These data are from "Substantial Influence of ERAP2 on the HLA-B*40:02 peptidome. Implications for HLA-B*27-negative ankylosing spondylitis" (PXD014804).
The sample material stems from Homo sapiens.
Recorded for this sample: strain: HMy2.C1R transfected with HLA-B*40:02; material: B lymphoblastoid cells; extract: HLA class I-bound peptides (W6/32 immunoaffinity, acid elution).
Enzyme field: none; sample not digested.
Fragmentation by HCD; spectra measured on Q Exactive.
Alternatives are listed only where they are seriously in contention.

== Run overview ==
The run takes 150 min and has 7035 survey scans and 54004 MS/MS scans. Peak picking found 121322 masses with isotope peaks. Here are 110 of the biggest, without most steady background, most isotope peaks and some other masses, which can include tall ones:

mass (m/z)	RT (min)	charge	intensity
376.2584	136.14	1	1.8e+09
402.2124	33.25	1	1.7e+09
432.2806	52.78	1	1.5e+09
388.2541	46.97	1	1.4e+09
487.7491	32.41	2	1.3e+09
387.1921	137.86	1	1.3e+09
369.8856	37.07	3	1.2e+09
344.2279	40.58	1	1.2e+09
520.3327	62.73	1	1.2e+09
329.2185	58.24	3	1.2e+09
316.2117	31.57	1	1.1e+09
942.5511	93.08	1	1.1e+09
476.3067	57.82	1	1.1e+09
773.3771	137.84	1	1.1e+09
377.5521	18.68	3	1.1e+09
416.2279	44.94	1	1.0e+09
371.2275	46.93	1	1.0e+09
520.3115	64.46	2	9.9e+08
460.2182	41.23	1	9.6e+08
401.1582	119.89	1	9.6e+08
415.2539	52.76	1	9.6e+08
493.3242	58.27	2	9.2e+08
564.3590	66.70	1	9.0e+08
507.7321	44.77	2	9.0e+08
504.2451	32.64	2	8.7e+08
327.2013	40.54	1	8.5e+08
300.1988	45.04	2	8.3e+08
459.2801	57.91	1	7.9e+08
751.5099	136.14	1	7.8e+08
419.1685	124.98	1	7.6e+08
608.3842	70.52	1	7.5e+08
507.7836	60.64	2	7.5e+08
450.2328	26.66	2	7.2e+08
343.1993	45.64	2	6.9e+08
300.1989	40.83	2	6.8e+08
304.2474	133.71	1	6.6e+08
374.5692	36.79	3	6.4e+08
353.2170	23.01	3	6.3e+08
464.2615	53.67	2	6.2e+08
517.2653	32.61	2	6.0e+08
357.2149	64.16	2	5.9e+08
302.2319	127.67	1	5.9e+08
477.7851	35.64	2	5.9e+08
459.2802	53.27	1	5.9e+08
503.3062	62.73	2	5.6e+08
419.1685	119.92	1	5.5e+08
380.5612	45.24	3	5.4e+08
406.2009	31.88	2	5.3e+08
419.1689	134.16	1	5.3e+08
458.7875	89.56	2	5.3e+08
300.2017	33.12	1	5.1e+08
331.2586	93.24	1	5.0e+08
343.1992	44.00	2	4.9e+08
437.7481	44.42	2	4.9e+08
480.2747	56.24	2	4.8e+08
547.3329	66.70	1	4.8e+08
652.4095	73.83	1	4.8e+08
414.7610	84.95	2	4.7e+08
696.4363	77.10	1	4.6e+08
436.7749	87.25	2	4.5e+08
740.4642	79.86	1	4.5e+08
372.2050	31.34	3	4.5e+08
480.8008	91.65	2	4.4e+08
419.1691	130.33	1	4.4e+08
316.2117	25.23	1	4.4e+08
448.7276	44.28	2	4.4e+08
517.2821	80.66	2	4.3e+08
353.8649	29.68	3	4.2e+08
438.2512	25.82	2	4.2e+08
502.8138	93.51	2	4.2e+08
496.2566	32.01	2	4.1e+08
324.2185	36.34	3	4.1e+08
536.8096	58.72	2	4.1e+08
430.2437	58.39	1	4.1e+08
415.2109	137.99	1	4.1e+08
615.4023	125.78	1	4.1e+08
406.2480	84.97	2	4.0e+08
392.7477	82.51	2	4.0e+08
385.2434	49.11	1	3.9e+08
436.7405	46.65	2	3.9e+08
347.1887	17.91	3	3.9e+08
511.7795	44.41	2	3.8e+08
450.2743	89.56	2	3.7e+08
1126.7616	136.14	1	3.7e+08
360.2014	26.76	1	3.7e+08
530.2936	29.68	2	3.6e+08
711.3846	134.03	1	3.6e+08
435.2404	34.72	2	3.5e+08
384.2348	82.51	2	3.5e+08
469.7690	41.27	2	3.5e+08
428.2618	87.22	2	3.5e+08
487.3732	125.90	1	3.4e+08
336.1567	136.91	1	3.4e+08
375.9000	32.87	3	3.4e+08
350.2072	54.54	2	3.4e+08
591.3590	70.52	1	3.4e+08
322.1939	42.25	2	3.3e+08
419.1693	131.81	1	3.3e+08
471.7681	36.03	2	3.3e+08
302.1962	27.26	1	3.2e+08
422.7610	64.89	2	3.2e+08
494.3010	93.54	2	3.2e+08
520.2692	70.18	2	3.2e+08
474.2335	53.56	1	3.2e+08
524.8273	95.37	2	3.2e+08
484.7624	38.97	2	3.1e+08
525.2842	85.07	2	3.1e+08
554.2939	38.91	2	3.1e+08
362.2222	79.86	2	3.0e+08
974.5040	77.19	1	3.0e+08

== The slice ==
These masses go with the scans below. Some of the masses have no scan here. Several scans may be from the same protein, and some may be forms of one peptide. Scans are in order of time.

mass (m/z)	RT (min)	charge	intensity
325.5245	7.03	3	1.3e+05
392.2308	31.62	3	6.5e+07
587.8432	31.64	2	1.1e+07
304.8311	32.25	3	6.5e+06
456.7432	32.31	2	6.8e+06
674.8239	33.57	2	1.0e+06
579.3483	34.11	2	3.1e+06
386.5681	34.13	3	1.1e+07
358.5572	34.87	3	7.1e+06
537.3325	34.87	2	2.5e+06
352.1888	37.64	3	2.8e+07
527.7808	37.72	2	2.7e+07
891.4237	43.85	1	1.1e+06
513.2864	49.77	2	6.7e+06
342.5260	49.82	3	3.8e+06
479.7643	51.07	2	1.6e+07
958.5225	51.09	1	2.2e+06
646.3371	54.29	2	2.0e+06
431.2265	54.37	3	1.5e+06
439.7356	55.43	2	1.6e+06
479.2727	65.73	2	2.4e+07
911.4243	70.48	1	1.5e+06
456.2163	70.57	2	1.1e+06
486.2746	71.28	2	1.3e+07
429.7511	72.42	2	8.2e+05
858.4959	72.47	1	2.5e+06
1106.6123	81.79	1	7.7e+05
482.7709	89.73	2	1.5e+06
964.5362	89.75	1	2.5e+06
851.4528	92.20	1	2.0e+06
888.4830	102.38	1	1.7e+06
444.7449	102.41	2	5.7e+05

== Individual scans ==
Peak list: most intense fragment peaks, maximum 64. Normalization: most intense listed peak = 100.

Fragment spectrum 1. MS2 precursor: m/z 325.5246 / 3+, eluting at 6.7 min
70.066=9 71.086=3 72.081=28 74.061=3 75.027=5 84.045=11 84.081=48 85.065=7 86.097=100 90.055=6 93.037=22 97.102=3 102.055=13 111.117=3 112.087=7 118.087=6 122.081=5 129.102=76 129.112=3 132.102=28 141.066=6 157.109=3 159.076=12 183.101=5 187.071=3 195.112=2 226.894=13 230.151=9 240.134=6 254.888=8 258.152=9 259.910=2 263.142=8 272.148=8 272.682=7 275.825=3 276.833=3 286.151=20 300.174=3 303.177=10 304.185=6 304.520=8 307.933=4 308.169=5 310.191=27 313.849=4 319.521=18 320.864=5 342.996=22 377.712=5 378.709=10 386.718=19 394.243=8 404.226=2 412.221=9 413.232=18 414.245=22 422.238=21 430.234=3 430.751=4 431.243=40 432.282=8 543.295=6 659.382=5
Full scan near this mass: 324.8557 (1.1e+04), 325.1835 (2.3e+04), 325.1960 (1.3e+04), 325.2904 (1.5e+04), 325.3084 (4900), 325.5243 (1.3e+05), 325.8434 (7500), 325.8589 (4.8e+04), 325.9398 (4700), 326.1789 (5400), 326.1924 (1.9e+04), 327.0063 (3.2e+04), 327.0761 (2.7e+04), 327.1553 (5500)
ID: REKETKAL
Chance of being right: 0.98
Ion assignments: immonium T = 74.061, immonium E-H2O = 84.045, immonium K-NH3 = 84.081, immonium L/I = 86.097, immonium E = 102.055, immonium R-NH3 = 112.087, a1 = 129.112, y1 = 132.102, b4-H2O 2+ = 263.142, b4 2+ = 272.148, b2 = 286.151, precursor-H2O 3+ = 319.521, b6-H2O 2+ = 377.712, b6 2+ = 386.718, b7-H2O 2+ = 413.232, b3 = 414.245, b7 2+ = 422.238, y4 = 432.282

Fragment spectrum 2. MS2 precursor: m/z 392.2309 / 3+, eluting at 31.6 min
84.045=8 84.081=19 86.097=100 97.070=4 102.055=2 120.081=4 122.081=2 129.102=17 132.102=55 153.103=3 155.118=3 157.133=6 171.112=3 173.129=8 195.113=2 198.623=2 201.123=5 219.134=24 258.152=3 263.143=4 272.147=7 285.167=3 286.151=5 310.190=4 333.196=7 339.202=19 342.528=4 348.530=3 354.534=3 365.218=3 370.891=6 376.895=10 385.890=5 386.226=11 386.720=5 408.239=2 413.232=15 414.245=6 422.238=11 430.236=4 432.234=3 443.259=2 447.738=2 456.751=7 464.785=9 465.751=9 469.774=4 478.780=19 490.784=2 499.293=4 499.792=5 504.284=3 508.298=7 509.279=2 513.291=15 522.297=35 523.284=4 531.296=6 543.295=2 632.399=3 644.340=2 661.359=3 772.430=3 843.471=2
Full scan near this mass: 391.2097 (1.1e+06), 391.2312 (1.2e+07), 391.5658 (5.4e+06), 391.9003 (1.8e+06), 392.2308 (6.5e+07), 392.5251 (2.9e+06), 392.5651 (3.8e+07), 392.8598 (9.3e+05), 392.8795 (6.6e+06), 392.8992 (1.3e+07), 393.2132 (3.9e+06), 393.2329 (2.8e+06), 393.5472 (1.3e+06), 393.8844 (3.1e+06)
Relative to scan 1, the neutral mass is about 200.12 Da heavier. Recurring here: that scan's b2, b3, b4 2+, b6 2+, b7 2+ and y1. Shifted by that mass: scan 1's y4 to 632.399 (y6 here).
ID: REKETKALSL
Chance of being right: 0.99
Ion assignments: immonium E-H2O = 84.045, immonium K-NH3 = 84.081, immonium L/I = 86.097, immonium E = 102.055, y1 = 132.102, b3-H2O 2+ = 198.623, y2-H2O = 201.123, y2 = 219.134, b4-H2O 2+ = 263.143, b4 2+ = 272.147, b2 = 286.151, precursor-H2O 3+ = 386.226, b6 2+ = 386.720, b7-H2O 2+ = 413.232, b3 = 414.245, b7 2+ = 422.238, b8-H2O 2+ = 469.774, b8 2+ = 478.780, b9-H2O 2+ = 513.291, b9 2+ = 522.297, y6 = 632.399, b5 = 644.340, b6 = 772.430, b7 = 843.471

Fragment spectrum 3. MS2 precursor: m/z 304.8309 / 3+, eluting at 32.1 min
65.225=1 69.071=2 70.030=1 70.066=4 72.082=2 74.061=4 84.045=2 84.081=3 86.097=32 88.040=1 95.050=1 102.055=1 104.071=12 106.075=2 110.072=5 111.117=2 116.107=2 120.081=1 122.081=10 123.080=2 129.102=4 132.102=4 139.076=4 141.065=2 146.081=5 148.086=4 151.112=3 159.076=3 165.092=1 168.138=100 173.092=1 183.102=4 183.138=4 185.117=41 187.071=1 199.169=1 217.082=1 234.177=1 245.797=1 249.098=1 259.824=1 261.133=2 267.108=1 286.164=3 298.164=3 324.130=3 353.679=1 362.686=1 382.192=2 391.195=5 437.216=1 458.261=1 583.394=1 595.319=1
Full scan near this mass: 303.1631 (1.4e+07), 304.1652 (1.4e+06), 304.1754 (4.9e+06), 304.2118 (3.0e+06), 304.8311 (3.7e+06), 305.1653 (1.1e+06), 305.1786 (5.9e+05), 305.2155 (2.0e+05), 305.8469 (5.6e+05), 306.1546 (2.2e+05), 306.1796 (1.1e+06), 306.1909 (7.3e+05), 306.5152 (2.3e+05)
ID: GEHLKTDL
Chance of being right: 0.95
Ion assignments: immonium T = 74.061, immonium E-H2O = 84.045, immonium K-NH3 = 84.081, immonium L/I = 86.097, immonium D = 88.040, immonium E = 102.055, immonium H = 110.072, y1 = 132.102, a2 = 159.076, b2 = 187.071, b3 = 324.130, b7-H2O 2+ = 382.192, b7 2+ = 391.195, b4 = 437.216, y4-H2O = 458.261

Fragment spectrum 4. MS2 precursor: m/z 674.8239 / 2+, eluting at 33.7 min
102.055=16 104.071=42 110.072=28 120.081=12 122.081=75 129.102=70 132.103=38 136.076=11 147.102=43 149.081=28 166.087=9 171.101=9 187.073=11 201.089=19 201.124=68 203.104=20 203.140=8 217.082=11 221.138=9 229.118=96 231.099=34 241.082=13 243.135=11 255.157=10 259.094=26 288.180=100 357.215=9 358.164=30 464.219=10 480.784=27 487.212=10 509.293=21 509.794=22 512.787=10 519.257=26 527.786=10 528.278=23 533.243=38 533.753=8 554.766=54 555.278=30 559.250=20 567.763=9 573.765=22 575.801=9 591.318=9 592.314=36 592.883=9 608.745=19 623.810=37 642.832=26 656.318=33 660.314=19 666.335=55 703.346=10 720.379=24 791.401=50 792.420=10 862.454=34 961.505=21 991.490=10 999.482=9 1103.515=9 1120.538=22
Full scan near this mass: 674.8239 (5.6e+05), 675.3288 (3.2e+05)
ID: VEEEAAQKNM[Oxidation]AL
Chance of being right: 0.99
Ion assignments: immonium E = 102.055, y1 = 132.103, a2 = 201.124, y2 = 203.140, b2 = 229.118, b3 = 358.164, y4 = 464.219, b4 = 487.212, b10 2+ = 573.765, y5 = 592.314, precursor-CH4SO 2+ = 642.832, y6-NH3 = 703.346, y6 = 720.379, y7 = 791.401, y8 = 862.454, y9 = 991.490, b9 = 999.482, y10-NH3 = 1103.515, y10 = 1120.538

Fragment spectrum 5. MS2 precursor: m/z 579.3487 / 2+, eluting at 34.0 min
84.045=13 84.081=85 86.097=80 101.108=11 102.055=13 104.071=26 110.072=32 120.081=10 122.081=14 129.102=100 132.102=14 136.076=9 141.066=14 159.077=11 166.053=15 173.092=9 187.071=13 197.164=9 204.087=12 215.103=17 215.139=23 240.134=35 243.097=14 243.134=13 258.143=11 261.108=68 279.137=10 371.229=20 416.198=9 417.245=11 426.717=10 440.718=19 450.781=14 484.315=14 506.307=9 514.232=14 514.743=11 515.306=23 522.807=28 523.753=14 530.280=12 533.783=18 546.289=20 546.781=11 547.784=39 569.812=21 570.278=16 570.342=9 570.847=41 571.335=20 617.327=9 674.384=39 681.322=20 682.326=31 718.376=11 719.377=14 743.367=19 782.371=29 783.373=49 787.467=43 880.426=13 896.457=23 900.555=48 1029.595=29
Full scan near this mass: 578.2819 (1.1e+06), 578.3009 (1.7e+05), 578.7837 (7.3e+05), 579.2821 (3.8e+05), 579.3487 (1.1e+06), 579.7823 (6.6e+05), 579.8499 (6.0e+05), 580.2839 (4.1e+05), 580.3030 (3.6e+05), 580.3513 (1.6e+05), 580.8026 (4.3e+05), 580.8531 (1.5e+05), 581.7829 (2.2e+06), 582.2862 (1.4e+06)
ID: KEILKEREL
Chance of being right: 0.99
Ion assignments: immonium E-H2O = 84.045, immonium K-NH3 = 84.081, immonium L/I = 86.097, a1 = 101.108, immonium E = 102.055, y1 = 132.102, b2-H2O = 240.134, y2-H2O = 243.134, b2 = 258.143, b3 = 371.229, y3 = 417.245, y7 2+ = 450.781, b4 = 484.315, y8 2+ = 515.306, y4 = 546.289, precursor-H2O 2+ = 570.342, y5 = 674.384, y6 = 787.467, y7 = 900.555, y8 = 1029.595

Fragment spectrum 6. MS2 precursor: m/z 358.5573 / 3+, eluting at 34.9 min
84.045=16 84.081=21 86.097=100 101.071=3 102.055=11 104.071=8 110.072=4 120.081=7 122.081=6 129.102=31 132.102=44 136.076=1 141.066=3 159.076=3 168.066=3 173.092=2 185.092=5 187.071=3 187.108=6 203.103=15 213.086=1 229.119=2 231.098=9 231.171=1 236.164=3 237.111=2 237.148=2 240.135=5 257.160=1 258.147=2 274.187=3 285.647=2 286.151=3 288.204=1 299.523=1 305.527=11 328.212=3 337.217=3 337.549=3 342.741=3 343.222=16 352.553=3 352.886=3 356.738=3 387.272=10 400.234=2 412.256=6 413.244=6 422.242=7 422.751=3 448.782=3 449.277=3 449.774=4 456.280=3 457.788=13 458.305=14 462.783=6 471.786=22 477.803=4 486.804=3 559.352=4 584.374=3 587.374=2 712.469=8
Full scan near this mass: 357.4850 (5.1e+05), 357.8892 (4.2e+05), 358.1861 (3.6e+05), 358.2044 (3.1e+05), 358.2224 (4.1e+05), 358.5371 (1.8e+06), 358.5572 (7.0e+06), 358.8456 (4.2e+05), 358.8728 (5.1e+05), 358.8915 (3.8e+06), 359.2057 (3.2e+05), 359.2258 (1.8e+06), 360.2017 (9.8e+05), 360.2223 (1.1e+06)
ID: TEKKLKDVL
Chance of being right: 0.99
Ion assignments: immonium E-H2O = 84.045, immonium K-NH3 = 84.081, immonium L/I = 86.097, immonium E = 102.055, y1 = 132.102, a2 = 203.103, b2-H2O = 213.086, b2 = 231.098, y2 = 231.171, EK-H2O internal = 240.135, EK internal = 258.147, precursor-H2O 3+ = 352.553, precursor-NH3 3+ = 352.886, b7-H2O 2+ = 413.244, y4-H2O = 456.280, b8-H2O 2+ = 462.783, b8 2+ = 471.786, y8-H2O 2+ = 477.803, y8 2+ = 486.804, y5 = 587.374

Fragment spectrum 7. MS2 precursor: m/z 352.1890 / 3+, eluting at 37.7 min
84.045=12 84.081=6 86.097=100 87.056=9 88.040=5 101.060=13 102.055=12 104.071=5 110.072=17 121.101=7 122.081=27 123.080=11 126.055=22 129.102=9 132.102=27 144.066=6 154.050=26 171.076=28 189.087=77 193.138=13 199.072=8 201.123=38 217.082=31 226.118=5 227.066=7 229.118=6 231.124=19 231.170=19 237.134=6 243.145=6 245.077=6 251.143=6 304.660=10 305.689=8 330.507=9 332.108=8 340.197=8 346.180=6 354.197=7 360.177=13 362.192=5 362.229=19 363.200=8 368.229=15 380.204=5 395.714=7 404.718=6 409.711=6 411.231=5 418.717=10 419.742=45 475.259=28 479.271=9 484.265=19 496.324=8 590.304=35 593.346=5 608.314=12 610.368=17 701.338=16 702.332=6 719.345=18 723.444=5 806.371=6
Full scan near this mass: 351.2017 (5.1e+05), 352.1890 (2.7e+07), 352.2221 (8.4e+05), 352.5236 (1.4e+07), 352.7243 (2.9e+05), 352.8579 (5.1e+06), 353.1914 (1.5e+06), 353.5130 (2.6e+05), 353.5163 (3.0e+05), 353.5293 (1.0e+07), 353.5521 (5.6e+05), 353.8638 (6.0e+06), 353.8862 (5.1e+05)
ID: SEDLNKHVL
Chance of being right: 0.99
Ion assignments: immonium E-H2O = 84.045, immonium K-NH3 = 84.081, immonium L/I = 86.097, immonium N = 87.056, immonium D = 88.040, immonium E = 102.055, immonium H = 110.072, y1 = 132.102, a2 = 189.087, b2-H2O = 199.072, DL-CO internal = 201.123, b2 = 217.082, ED-H2O internal = 227.066, DL internal = 229.118, y2 = 231.170, HV internal = 237.134, NK internal = 243.145, ED internal = 245.077, y5 2+ = 305.689, b3 = 332.108, y6 2+ = 362.229, y3 = 368.229, NKH internal = 380.204, y7-NH3 2+ = 411.231, y7 2+ = 419.742, y8-H2O 2+ = 475.259, NKHV internal = 479.271, y8 2+ = 484.265, y4 = 496.324, y5-NH3 = 593.346, y5 = 610.368, y6 = 723.444, b7-H2O = 806.371

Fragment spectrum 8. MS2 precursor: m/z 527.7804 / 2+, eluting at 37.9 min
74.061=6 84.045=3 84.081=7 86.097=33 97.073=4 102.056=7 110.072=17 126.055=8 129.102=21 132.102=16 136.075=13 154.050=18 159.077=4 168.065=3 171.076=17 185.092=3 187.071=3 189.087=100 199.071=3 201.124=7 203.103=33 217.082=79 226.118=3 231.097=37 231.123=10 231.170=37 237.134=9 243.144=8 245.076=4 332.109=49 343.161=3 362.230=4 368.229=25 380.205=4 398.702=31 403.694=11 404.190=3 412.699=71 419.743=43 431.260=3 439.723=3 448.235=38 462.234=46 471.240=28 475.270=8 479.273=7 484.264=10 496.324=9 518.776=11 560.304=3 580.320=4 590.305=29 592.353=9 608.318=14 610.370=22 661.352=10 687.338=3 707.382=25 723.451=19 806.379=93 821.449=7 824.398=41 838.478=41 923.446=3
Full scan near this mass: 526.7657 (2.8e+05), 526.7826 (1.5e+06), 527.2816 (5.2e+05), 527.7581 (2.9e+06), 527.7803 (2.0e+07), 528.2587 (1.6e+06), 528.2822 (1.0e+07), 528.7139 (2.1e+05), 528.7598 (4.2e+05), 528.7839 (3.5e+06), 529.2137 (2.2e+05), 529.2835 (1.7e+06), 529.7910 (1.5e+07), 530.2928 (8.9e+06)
The same neutral mass as scan 7, at another charge and at about the same time. Recurring here: that scan's y2, y3, y4, y5, y6, y6 2+, y7 2+ and y8 2+.
ID: SEDLNKHVL
Chance of being right: 0.99
Ion assignments: immonium E-H2O = 84.045, immonium K-NH3 = 84.081, immonium L/I = 86.097, immonium E = 102.056, immonium H = 110.072, y1 = 132.102, a2 = 189.087, b2-H2O = 199.071, b2 = 217.082, y2 = 231.170, HV internal = 237.134, NK internal = 243.144, ED internal = 245.076, b3 = 332.109, DLN internal = 343.161, y6 2+ = 362.230, y3 = 368.229, NKH internal = 380.205, b7-H2O 2+ = 403.694, b7 2+ = 412.699, y7 2+ = 419.743, b8 2+ = 462.234, NKHV internal = 479.273, y8 2+ = 484.264, y4 = 496.324, precursor-H2O 2+ = 518.776, y5 = 610.370, y6 = 723.451, b7-H2O = 806.379, y7-NH3 = 821.449, y7 = 838.478

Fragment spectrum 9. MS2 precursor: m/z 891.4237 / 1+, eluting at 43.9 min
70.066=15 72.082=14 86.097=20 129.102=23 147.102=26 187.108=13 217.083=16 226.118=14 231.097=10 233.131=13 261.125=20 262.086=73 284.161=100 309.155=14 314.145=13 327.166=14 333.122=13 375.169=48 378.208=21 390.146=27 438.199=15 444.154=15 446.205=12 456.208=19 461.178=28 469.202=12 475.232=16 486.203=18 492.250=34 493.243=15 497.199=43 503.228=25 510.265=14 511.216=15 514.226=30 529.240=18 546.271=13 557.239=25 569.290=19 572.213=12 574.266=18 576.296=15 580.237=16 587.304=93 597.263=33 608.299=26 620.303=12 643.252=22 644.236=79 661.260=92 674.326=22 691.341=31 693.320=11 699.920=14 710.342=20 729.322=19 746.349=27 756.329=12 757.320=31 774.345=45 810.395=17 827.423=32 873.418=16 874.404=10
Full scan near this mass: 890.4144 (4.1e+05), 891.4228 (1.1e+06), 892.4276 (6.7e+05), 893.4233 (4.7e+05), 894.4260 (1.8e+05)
ID: AEAGANM[Oxidation]IV
Chance of being right: 0.99
Ion assignments: immonium V = 72.082, immonium L/I = 86.097, AGAN internal = 314.145, ANM[Oxidation] internal = 333.122, NM[Oxidation]I internal = 375.169, y3 = 378.208, GANM[Oxidation] internal = 390.146, ANM[Oxidation]I internal = 446.205, y4 = 492.250, b6-NH3 = 497.199, b6 = 514.226, b7-CH4SO = 597.263, y6 = 620.303, b7-H2O = 643.252, b7-NH3 = 644.236, b7 = 661.260, y7-NH3 = 674.326, y7 = 691.341, b8-CH4SO = 710.342, a8 = 746.349, b8-H2O = 756.329, b8-NH3 = 757.320, b8 = 774.345, precursor-CH4SO = 827.423, precursor-H2O = 873.418, precursor-NH3 = 874.404

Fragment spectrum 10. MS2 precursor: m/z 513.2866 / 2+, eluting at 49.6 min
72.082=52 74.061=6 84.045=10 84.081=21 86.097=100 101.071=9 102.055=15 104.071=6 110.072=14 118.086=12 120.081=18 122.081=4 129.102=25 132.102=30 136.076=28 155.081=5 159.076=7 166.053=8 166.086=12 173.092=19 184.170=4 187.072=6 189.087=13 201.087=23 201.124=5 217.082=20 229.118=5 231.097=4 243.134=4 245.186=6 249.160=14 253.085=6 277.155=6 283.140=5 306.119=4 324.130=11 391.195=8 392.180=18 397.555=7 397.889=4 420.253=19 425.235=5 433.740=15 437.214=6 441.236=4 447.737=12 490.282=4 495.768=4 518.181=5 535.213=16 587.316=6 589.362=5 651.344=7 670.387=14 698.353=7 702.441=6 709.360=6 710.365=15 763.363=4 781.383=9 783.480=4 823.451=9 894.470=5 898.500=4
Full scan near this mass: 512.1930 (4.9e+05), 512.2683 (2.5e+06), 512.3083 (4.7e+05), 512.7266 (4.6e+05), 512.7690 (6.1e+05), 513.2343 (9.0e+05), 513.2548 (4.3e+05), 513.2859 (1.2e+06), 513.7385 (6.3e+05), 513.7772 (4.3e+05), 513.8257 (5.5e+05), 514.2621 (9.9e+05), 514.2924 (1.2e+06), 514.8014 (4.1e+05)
Against scan 3, this peptide measures about 113.09 Da heavier. Shared peaks include scan 3's b2, b3, b4, b7 2+ and y1.
ID: GEHLKTDLL
Chance of being right: 0.99
Ion assignments: immonium T = 74.061, immonium E-H2O = 84.045, immonium K-NH3 = 84.081, immonium L/I = 86.097, immonium E = 102.055, immonium H = 110.072, y1 = 132.102, a2 = 159.076, b2 = 187.072, y2 = 245.186, b3-H2O = 306.119, b3 = 324.130, b7 2+ = 391.195, y7 2+ = 420.253, b4 = 437.214, b8 2+ = 447.737, y6 = 702.441, b7 = 781.383, b8 = 894.470

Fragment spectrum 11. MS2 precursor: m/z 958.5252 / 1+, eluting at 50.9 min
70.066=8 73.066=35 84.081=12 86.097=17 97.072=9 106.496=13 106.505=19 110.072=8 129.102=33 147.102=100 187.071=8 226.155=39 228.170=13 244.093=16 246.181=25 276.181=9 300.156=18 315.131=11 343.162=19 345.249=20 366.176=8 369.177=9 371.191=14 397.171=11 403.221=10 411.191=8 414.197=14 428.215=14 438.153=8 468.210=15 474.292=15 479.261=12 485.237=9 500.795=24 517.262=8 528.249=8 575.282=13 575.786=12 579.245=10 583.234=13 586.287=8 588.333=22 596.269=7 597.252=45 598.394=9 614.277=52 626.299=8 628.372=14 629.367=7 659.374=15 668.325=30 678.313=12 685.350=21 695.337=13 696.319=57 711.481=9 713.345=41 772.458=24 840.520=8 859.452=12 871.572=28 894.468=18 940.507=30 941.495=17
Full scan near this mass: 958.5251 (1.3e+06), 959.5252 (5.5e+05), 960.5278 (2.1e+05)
ID: GELANEVKV
Chance of being right: 0.99
Ion assignments: immonium K-NH3 = 84.081, immonium L/I = 86.097, b2 = 187.071, y2-H2O = 228.170, y2 = 246.181, b3 = 300.156, ANE internal = 315.131, NEV internal = 343.162, y3 = 345.249, b4 = 371.191, ANEV internal = 414.197, ELAN internal = 428.215, b5-NH3 = 468.210, y4 = 474.292, b5 = 485.237, a6 = 586.287, y5 = 588.333, b6-H2O = 596.269, b6-NH3 = 597.252, b6 = 614.277, y6 = 659.374, a7 = 685.350, b7-H2O = 695.337, b7-NH3 = 696.319, b7 = 713.345, y7 = 772.458, precursor-H2O = 940.507, precursor-NH3 = 941.495

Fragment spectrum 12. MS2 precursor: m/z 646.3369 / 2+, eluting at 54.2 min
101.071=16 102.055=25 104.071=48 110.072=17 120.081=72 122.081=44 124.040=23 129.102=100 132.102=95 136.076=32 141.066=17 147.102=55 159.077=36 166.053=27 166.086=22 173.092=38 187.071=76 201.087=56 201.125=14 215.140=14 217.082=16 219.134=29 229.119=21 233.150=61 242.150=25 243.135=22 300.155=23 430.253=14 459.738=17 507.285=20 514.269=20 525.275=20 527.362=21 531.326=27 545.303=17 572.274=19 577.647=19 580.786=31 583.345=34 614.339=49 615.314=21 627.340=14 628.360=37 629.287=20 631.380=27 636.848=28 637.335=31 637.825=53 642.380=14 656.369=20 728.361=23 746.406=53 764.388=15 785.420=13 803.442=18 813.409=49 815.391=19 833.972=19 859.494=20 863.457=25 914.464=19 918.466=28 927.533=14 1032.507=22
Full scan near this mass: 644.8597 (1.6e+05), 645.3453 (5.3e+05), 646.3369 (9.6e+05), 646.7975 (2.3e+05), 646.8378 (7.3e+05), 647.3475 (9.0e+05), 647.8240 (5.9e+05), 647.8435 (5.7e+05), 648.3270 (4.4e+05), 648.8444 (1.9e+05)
ID: REKEIFDNQL
Chance of being right: 0.99
Ion assignments: immonium Q = 101.071, immonium E = 102.055, immonium F = 120.081, y1 = 132.102, y2-H2O = 242.150, y2-NH3 = 243.135, b7 2+ = 459.738, b4-H2O = 525.275, b9-NH3 2+ = 572.274, b9 2+ = 580.786, precursor-H2O 2+ = 637.335, precursor-NH3 2+ = 637.825, b5 = 656.369, b6-H2O = 785.420, b6 = 803.442, b7 = 918.466, b8 = 1032.507

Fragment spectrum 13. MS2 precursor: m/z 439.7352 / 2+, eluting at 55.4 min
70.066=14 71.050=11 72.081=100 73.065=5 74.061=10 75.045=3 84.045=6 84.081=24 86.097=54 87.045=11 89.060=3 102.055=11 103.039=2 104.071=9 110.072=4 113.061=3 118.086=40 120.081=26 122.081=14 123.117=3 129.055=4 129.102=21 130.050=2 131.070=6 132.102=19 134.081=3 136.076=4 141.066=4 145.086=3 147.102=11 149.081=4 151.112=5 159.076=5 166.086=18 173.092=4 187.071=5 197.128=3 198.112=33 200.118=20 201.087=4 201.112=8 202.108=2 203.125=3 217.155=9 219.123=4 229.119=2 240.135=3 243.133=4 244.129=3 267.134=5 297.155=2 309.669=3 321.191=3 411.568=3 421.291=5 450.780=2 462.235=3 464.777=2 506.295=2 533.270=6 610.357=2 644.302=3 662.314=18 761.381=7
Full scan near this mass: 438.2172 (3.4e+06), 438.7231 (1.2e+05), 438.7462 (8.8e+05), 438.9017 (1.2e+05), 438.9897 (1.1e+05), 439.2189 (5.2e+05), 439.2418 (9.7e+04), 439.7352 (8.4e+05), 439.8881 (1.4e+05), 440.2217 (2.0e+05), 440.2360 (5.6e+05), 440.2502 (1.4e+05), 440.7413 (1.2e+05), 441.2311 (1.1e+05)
ID: KDFAAEVV
Chance of being right: 0.98
Ion assignments: immonium V = 72.081, immonium E-H2O = 84.045, immonium K-NH3 = 84.081, immonium E = 102.055, y1 = 118.086, immonium F = 120.081, y2 = 217.155, b2 = 244.129, b4 = 462.235, b5 = 533.270, b6-H2O = 644.302, b6 = 662.314, b7 = 761.381

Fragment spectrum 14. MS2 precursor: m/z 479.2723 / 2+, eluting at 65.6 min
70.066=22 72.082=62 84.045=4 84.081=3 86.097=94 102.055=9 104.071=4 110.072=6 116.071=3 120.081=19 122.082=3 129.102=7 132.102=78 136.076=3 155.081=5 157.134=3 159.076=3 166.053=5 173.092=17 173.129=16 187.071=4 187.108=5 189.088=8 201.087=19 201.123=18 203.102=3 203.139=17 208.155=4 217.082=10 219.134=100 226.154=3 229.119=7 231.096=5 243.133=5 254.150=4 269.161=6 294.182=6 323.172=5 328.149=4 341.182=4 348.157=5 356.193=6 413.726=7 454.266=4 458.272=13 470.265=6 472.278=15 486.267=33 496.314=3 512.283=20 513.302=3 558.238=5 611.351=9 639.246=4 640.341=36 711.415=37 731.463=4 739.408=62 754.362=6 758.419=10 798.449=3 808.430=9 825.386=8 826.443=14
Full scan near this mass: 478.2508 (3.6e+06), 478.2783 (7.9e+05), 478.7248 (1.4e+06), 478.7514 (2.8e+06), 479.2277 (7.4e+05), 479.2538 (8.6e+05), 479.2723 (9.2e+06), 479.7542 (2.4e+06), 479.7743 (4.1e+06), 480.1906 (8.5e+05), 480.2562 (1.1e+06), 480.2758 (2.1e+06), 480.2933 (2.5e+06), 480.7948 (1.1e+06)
ID: RESIPGVSL
Chance of being right: 0.75
Ion assignments: immonium P = 70.066, immonium V = 72.082, immonium E-H2O = 84.045, immonium L/I = 86.097, immonium E = 102.055, y1 = 132.102, PG internal = 155.081, VS internal = 187.108, ES-CO internal = 189.088, y2-H2O = 201.123, ES internal = 217.082, y2 = 219.134, PGV internal = 254.150, PGVS internal = 341.182, b8 2+ = 413.726, y5-H2O = 454.266, a4 = 458.272, precursor-H2O 2+ = 470.265, y5 = 472.278, b4 = 486.267, b6 = 640.341, a7 = 711.415, b7 = 739.408, a8 = 798.449, b8-H2O = 808.430, b8 = 826.443
Another precursor seems to contribute: AEFVGVSHL, 2+, precursor 479.75. Ions: b2 = 201.087, y2 = 269.161, b3 = 348.157, y3 = 356.193, y5 = 512.283, y6 = 611.351, y7 = 758.419

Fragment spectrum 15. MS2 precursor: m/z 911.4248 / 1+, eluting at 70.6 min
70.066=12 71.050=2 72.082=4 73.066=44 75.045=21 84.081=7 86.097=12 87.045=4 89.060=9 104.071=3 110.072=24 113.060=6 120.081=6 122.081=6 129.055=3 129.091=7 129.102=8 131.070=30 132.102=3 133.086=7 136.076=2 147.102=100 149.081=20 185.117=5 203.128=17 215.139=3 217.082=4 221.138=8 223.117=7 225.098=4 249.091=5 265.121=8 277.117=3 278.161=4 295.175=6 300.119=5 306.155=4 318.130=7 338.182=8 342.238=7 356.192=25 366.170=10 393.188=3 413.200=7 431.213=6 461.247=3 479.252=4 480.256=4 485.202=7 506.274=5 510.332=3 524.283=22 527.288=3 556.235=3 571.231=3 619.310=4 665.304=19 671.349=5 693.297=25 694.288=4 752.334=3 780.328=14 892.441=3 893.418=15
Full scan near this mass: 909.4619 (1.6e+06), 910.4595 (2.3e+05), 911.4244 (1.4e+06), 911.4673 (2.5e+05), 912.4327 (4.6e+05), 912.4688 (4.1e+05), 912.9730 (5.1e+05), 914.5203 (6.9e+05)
ID: [Gln->pyro-Glu]-QEFPAHSL
Chance of being right: 0.99
Ion assignments: immonium P = 70.066, immonium L/I = 86.097, immonium H = 110.072, immonium F = 120.081, y1 = 132.102, PAH internal = 306.155, y3-H2O = 338.182, y3 = 356.192, PAHS internal = 393.188, b4 = 485.202, y5-H2O = 506.274, y5 = 524.283, b5 = 556.235, a6 = 665.304, y6 = 671.349, b6 = 693.297, a7 = 752.334, b7 = 780.328, precursor-H2O = 893.418

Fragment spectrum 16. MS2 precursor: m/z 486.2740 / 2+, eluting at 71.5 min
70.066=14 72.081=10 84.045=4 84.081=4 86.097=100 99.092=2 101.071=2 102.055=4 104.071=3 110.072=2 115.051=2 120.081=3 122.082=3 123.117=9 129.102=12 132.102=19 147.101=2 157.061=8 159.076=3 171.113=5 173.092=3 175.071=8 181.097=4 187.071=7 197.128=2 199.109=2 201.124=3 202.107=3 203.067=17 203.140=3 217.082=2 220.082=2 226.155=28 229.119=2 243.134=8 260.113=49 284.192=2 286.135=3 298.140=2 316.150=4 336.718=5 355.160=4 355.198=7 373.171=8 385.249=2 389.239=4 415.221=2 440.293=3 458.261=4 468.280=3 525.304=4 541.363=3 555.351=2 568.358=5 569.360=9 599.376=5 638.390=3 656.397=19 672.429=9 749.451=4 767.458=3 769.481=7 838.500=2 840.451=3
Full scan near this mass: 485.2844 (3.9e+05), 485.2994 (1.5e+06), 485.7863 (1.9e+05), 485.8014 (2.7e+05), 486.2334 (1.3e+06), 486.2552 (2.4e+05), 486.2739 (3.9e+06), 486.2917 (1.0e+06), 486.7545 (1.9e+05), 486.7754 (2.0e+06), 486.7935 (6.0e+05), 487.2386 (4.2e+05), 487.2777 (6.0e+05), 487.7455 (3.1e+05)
ID: SDLGLPKEL
Chance of being right: 0.99
Ion assignments: immonium P = 70.066, immonium E-H2O = 84.045, immonium K-NH3 = 84.081, immonium L/I = 86.097, immonium E = 102.055, y1 = 132.102, LG internal = 171.113, a2 = 175.071, DL-CO internal = 201.124, b2 = 203.067, PK internal = 226.155, DL internal = 229.119, y2-H2O = 243.134, b3-H2O = 298.140, b3 = 316.150, b4-H2O = 355.160, PKE internal = 355.198, b4 = 373.171, y3 = 389.239, y4-H2O = 468.280, y5 = 599.376, y6-H2O = 638.390, y6 = 656.397, y7 = 769.481, b8 = 840.451

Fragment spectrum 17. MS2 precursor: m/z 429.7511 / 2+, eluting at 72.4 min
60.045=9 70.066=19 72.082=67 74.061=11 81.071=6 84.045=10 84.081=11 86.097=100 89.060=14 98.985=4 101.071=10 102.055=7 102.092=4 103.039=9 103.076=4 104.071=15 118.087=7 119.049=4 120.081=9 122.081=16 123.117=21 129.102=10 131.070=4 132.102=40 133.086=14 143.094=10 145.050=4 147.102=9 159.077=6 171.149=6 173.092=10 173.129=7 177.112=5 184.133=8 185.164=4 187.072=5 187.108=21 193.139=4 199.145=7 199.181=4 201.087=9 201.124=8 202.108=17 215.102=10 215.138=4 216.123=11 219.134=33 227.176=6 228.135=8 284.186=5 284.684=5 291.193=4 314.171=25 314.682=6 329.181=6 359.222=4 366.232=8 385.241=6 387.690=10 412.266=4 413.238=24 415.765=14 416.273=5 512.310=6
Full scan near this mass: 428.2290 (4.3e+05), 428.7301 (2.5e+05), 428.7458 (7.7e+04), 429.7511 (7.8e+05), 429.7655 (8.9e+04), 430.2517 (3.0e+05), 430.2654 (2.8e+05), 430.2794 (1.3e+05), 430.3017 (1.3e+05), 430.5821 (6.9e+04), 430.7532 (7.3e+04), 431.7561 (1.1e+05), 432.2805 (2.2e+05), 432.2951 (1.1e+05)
ID: VDVVVQSL
Chance of being right: 0.99
Ion assignments: immonium S = 60.045, immonium V = 72.082, immonium Q-NH3 = 84.045, immonium L/I = 86.097, immonium Q = 101.071, y1 = 132.102, VV-CO internal = 171.149, a2 = 187.108, VV internal = 199.145, y2-H2O = 201.124, b2 = 215.102, y2 = 219.134, VQ internal = 228.135, b3 = 314.171, y3-H2O = 329.181, b4 = 413.238, b5 = 512.310

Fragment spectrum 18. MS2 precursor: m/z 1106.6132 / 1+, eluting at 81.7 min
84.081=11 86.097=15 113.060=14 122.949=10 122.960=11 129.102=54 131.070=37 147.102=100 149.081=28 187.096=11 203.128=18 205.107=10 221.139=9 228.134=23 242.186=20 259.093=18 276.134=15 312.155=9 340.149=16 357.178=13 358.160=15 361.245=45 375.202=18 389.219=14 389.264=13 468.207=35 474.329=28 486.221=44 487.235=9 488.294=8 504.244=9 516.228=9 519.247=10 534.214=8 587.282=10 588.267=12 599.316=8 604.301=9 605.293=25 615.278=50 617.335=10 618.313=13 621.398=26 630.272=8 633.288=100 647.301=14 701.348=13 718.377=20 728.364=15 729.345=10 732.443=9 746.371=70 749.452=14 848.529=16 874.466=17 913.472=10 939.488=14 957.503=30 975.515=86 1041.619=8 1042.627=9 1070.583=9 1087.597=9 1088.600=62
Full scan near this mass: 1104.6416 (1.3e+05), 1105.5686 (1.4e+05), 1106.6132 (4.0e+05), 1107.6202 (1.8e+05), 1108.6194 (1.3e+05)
ID: EEVQFLKTL
Chance of being right: 0.99
Ion assignments: immonium K-NH3 = 84.081, immonium L/I = 86.097, VQ internal = 228.134, LK internal = 242.186, b2 = 259.093, QF internal = 276.134, EVQ internal = 357.178, b3 = 358.160, y3 = 361.245, VQF internal = 375.202, QFL internal = 389.219, b4-H2O = 468.207, y4 = 474.329, b4 = 486.221, EVQF internal = 504.244, a5 = 605.293, b5-H2O = 615.278, y5 = 621.398, b5 = 633.288, a6 = 718.377, b6-H2O = 728.364, b6-NH3 = 729.345, b6 = 746.371, y6 = 749.452, y7 = 848.529, b7 = 874.466, b8-H2O = 957.503, b8 = 975.515, precursor-H2O = 1088.600

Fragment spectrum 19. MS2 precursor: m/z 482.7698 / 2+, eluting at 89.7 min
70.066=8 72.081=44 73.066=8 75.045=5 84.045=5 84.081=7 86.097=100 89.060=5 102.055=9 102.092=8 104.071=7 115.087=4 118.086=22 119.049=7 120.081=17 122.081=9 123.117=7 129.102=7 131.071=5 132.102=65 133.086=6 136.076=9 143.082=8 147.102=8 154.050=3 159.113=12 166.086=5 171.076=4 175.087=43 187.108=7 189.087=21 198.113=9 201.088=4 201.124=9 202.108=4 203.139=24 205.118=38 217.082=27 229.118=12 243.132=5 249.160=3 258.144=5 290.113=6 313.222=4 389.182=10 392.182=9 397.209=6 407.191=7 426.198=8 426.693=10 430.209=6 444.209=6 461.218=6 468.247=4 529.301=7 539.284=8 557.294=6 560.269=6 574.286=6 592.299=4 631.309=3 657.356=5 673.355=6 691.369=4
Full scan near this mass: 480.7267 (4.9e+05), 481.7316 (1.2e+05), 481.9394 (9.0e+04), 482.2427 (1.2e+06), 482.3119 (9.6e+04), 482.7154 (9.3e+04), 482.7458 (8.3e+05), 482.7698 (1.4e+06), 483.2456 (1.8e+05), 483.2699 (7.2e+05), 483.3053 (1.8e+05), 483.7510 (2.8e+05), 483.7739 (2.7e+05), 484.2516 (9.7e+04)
ID: VEYISVAAL
Chance of being right: 0.99
Ion assignments: immonium V = 72.081, immonium E-H2O = 84.045, immonium L/I = 86.097, immonium E = 102.055, y1 = 132.102, immonium Y = 136.076, a2 = 201.124, y2 = 203.139, b2 = 229.118, SVA internal = 258.144, b3 = 392.182, b5-H2O = 574.286, b5 = 592.299, b6-H2O = 673.355, b6 = 691.369

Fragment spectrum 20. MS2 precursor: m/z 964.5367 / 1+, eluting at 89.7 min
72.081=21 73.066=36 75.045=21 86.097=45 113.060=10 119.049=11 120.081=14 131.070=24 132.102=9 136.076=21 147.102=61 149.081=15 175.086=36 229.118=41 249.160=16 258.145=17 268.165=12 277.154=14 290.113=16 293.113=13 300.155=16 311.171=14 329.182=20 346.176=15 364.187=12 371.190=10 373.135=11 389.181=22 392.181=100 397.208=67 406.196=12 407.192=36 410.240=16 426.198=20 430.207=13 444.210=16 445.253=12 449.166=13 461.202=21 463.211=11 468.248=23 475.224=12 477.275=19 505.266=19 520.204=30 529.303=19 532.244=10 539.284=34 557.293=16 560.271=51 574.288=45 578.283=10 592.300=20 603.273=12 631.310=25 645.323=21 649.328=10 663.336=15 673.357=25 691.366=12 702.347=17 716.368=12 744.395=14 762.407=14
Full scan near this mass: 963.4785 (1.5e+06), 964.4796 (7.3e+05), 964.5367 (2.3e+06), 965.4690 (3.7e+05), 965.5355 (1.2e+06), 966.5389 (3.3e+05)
The same neutral mass as scan 19, in a different charge state and at about the same time. Recurring here: that scan's b2, b3, b5, b6 and y1.
ID: VEYISVAAL
Chance of being right: 0.99
Ion assignments: immonium V = 72.081, immonium L/I = 86.097, y1 = 132.102, immonium Y = 136.076, b2 = 229.118, SVA internal = 258.145, SVAA internal = 329.182, a3 = 364.187, b3 = 392.181, EYI internal = 406.196, b4 = 505.266, b5-H2O = 574.288, b5 = 592.300, b6-H2O = 673.357, b6 = 691.366, b7-H2O = 744.395, b7 = 762.407

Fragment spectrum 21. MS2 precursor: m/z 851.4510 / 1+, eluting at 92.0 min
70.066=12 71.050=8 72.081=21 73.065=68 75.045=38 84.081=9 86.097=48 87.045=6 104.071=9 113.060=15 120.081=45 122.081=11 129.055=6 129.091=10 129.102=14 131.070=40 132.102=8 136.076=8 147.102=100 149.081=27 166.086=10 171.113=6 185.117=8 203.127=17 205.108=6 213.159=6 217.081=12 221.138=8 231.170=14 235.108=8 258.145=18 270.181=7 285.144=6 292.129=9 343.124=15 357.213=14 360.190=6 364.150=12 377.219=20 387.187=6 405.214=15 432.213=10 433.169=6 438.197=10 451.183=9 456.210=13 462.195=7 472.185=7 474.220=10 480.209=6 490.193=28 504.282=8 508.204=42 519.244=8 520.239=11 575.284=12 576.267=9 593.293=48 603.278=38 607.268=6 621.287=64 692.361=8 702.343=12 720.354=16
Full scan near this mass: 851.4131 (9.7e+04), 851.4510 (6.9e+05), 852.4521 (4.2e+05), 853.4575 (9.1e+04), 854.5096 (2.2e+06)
ID: TDFSGIVL
Chance of being right: 0.99
Ion assignments: immonium V = 72.081, immonium L/I = 86.097, immonium F = 120.081, y1 = 132.102, y2-H2O = 213.159, b2 = 217.081, y2 = 231.170, SGI internal = 258.145, GIV internal = 270.181, FSG internal = 292.129, SGIV internal = 357.213, b3 = 364.150, FSGI internal = 405.214, b4-H2O = 433.169, b4 = 451.183, a5 = 480.209, b5-H2O = 490.193, b5 = 508.204, a6 = 593.293, b6-H2O = 603.278, b6 = 621.287, a7 = 692.361, b7-H2O = 702.343, b7 = 720.354

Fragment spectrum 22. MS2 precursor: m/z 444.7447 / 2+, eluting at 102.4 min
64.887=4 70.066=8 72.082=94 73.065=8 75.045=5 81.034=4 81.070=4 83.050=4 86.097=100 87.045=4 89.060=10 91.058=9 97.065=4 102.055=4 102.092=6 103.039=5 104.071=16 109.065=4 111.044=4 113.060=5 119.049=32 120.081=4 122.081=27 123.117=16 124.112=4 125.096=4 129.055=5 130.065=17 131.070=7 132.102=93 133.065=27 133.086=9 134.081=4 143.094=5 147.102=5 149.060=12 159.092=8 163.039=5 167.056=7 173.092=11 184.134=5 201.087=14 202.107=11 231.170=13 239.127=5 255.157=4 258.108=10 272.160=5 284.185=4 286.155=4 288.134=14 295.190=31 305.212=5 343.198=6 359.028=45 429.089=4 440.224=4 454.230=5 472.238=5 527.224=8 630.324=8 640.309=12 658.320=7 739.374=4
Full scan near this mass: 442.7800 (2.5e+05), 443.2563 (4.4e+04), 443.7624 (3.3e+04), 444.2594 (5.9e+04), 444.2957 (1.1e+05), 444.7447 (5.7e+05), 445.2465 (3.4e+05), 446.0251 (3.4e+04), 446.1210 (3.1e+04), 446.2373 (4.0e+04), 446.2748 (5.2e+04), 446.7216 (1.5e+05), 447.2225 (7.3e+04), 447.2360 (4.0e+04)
ID: AEGITWVL
Chance of being right: 0.85
Ion assignments: immonium V = 72.082, immonium L/I = 86.097, immonium E = 102.055, y1 = 132.102, immonium W = 159.092, a2 = 173.092, b2 = 201.087, y2 = 231.170, b3 = 258.108, GIT internal = 272.160, WV internal = 286.155, TW internal = 288.134, b5-H2O = 454.230, b5 = 472.238, a6 = 630.324, b6-H2O = 640.309, b6 = 658.320, b7-H2O = 739.374

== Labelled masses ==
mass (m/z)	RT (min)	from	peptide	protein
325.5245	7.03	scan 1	REKETKAL	MYH9 (or a close relative)
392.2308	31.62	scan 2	REKETKALSL	MYH9 (or a close relative)
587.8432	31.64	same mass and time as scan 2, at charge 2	REKETKALSL	MYH9 (or a close relative)
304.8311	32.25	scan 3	GEHLKTDL	MYH9
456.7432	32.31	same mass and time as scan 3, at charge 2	GEHLKTDL	MYH9
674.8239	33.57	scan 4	VEEEAAQKNM[Oxidation]AL	MYH9
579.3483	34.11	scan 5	KEILKEREL	YARS1
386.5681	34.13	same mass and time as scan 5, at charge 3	KEILKEREL	YARS1
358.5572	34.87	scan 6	TEKKLKDVL	MYH9
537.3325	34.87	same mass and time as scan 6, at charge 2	TEKKLKDVL	MYH9
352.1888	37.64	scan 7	SEDLNKHVL	ZNF217
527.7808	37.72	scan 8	SEDLNKHVL	ZNF217
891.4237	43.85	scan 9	AEAGANM[Oxidation]IV	RPE
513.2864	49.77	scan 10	GEHLKTDLL	MYH9
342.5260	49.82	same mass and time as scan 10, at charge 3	GEHLKTDLL	MYH9
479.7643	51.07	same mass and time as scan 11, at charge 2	GELANEVKV	MYH9
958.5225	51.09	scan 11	GELANEVKV	MYH9
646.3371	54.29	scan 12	REKEIFDNQL	PWWP3A
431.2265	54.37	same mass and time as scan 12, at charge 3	REKEIFDNQL	PWWP3A
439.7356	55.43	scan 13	KDFAAEVV	YARS1
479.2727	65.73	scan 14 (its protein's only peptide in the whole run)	RESIPGVSL (uncertain)	CDK5RAP1, if the peptide is right (rests on one peptide)
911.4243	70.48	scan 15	[Gln->pyro-Glu]-QEFPAHSL	ZBTB32
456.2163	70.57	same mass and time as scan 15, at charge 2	[Gln->pyro-Glu]-QEFPAHSL	ZBTB32
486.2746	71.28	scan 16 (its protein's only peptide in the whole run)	SDLGLPKEL	BTG3 (rests on one peptide)
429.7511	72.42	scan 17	VDVVVQSL	AARS1
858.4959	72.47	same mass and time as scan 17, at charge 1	VDVVVQSL	AARS1
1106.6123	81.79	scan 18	EEVQFLKTL	AARS1
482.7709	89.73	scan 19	VEYISVAAL	SLC25A32
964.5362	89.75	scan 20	VEYISVAAL	SLC25A32
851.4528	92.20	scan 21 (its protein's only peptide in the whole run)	TDFSGIVL	GTF3C3 (rests on one peptide)
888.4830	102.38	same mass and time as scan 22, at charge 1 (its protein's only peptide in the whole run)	AEGITWVL	TMCO1 (rests on one peptide)
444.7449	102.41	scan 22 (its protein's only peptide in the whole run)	AEGITWVL	TMCO1 (rests on one peptide)

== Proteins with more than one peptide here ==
- Scans 1, 2, 3, 4, 6, 10 and 11: 7 peptides of Myosin-9 (MYH9, P35579). These scans cover residues 285-293, 1092-1103, 1227-1235, 1472-1481 and 1840-1848 of its 1960 residues. 2 of the peptides could also come from a close relative.
- Scans 5 and 13: 2 peptides of Tyrosine--tRNA ligase, cytoplasmic (YARS1, P54577). These scans cover residues 28-36 and 297-304 of its 528 residues.
- Scans 17 and 18: 2 peptides of Alanine--tRNA ligase, cytoplasmic (AARS1, P49588). These scans cover residues 350-357 and 378-386 of its 968 residues.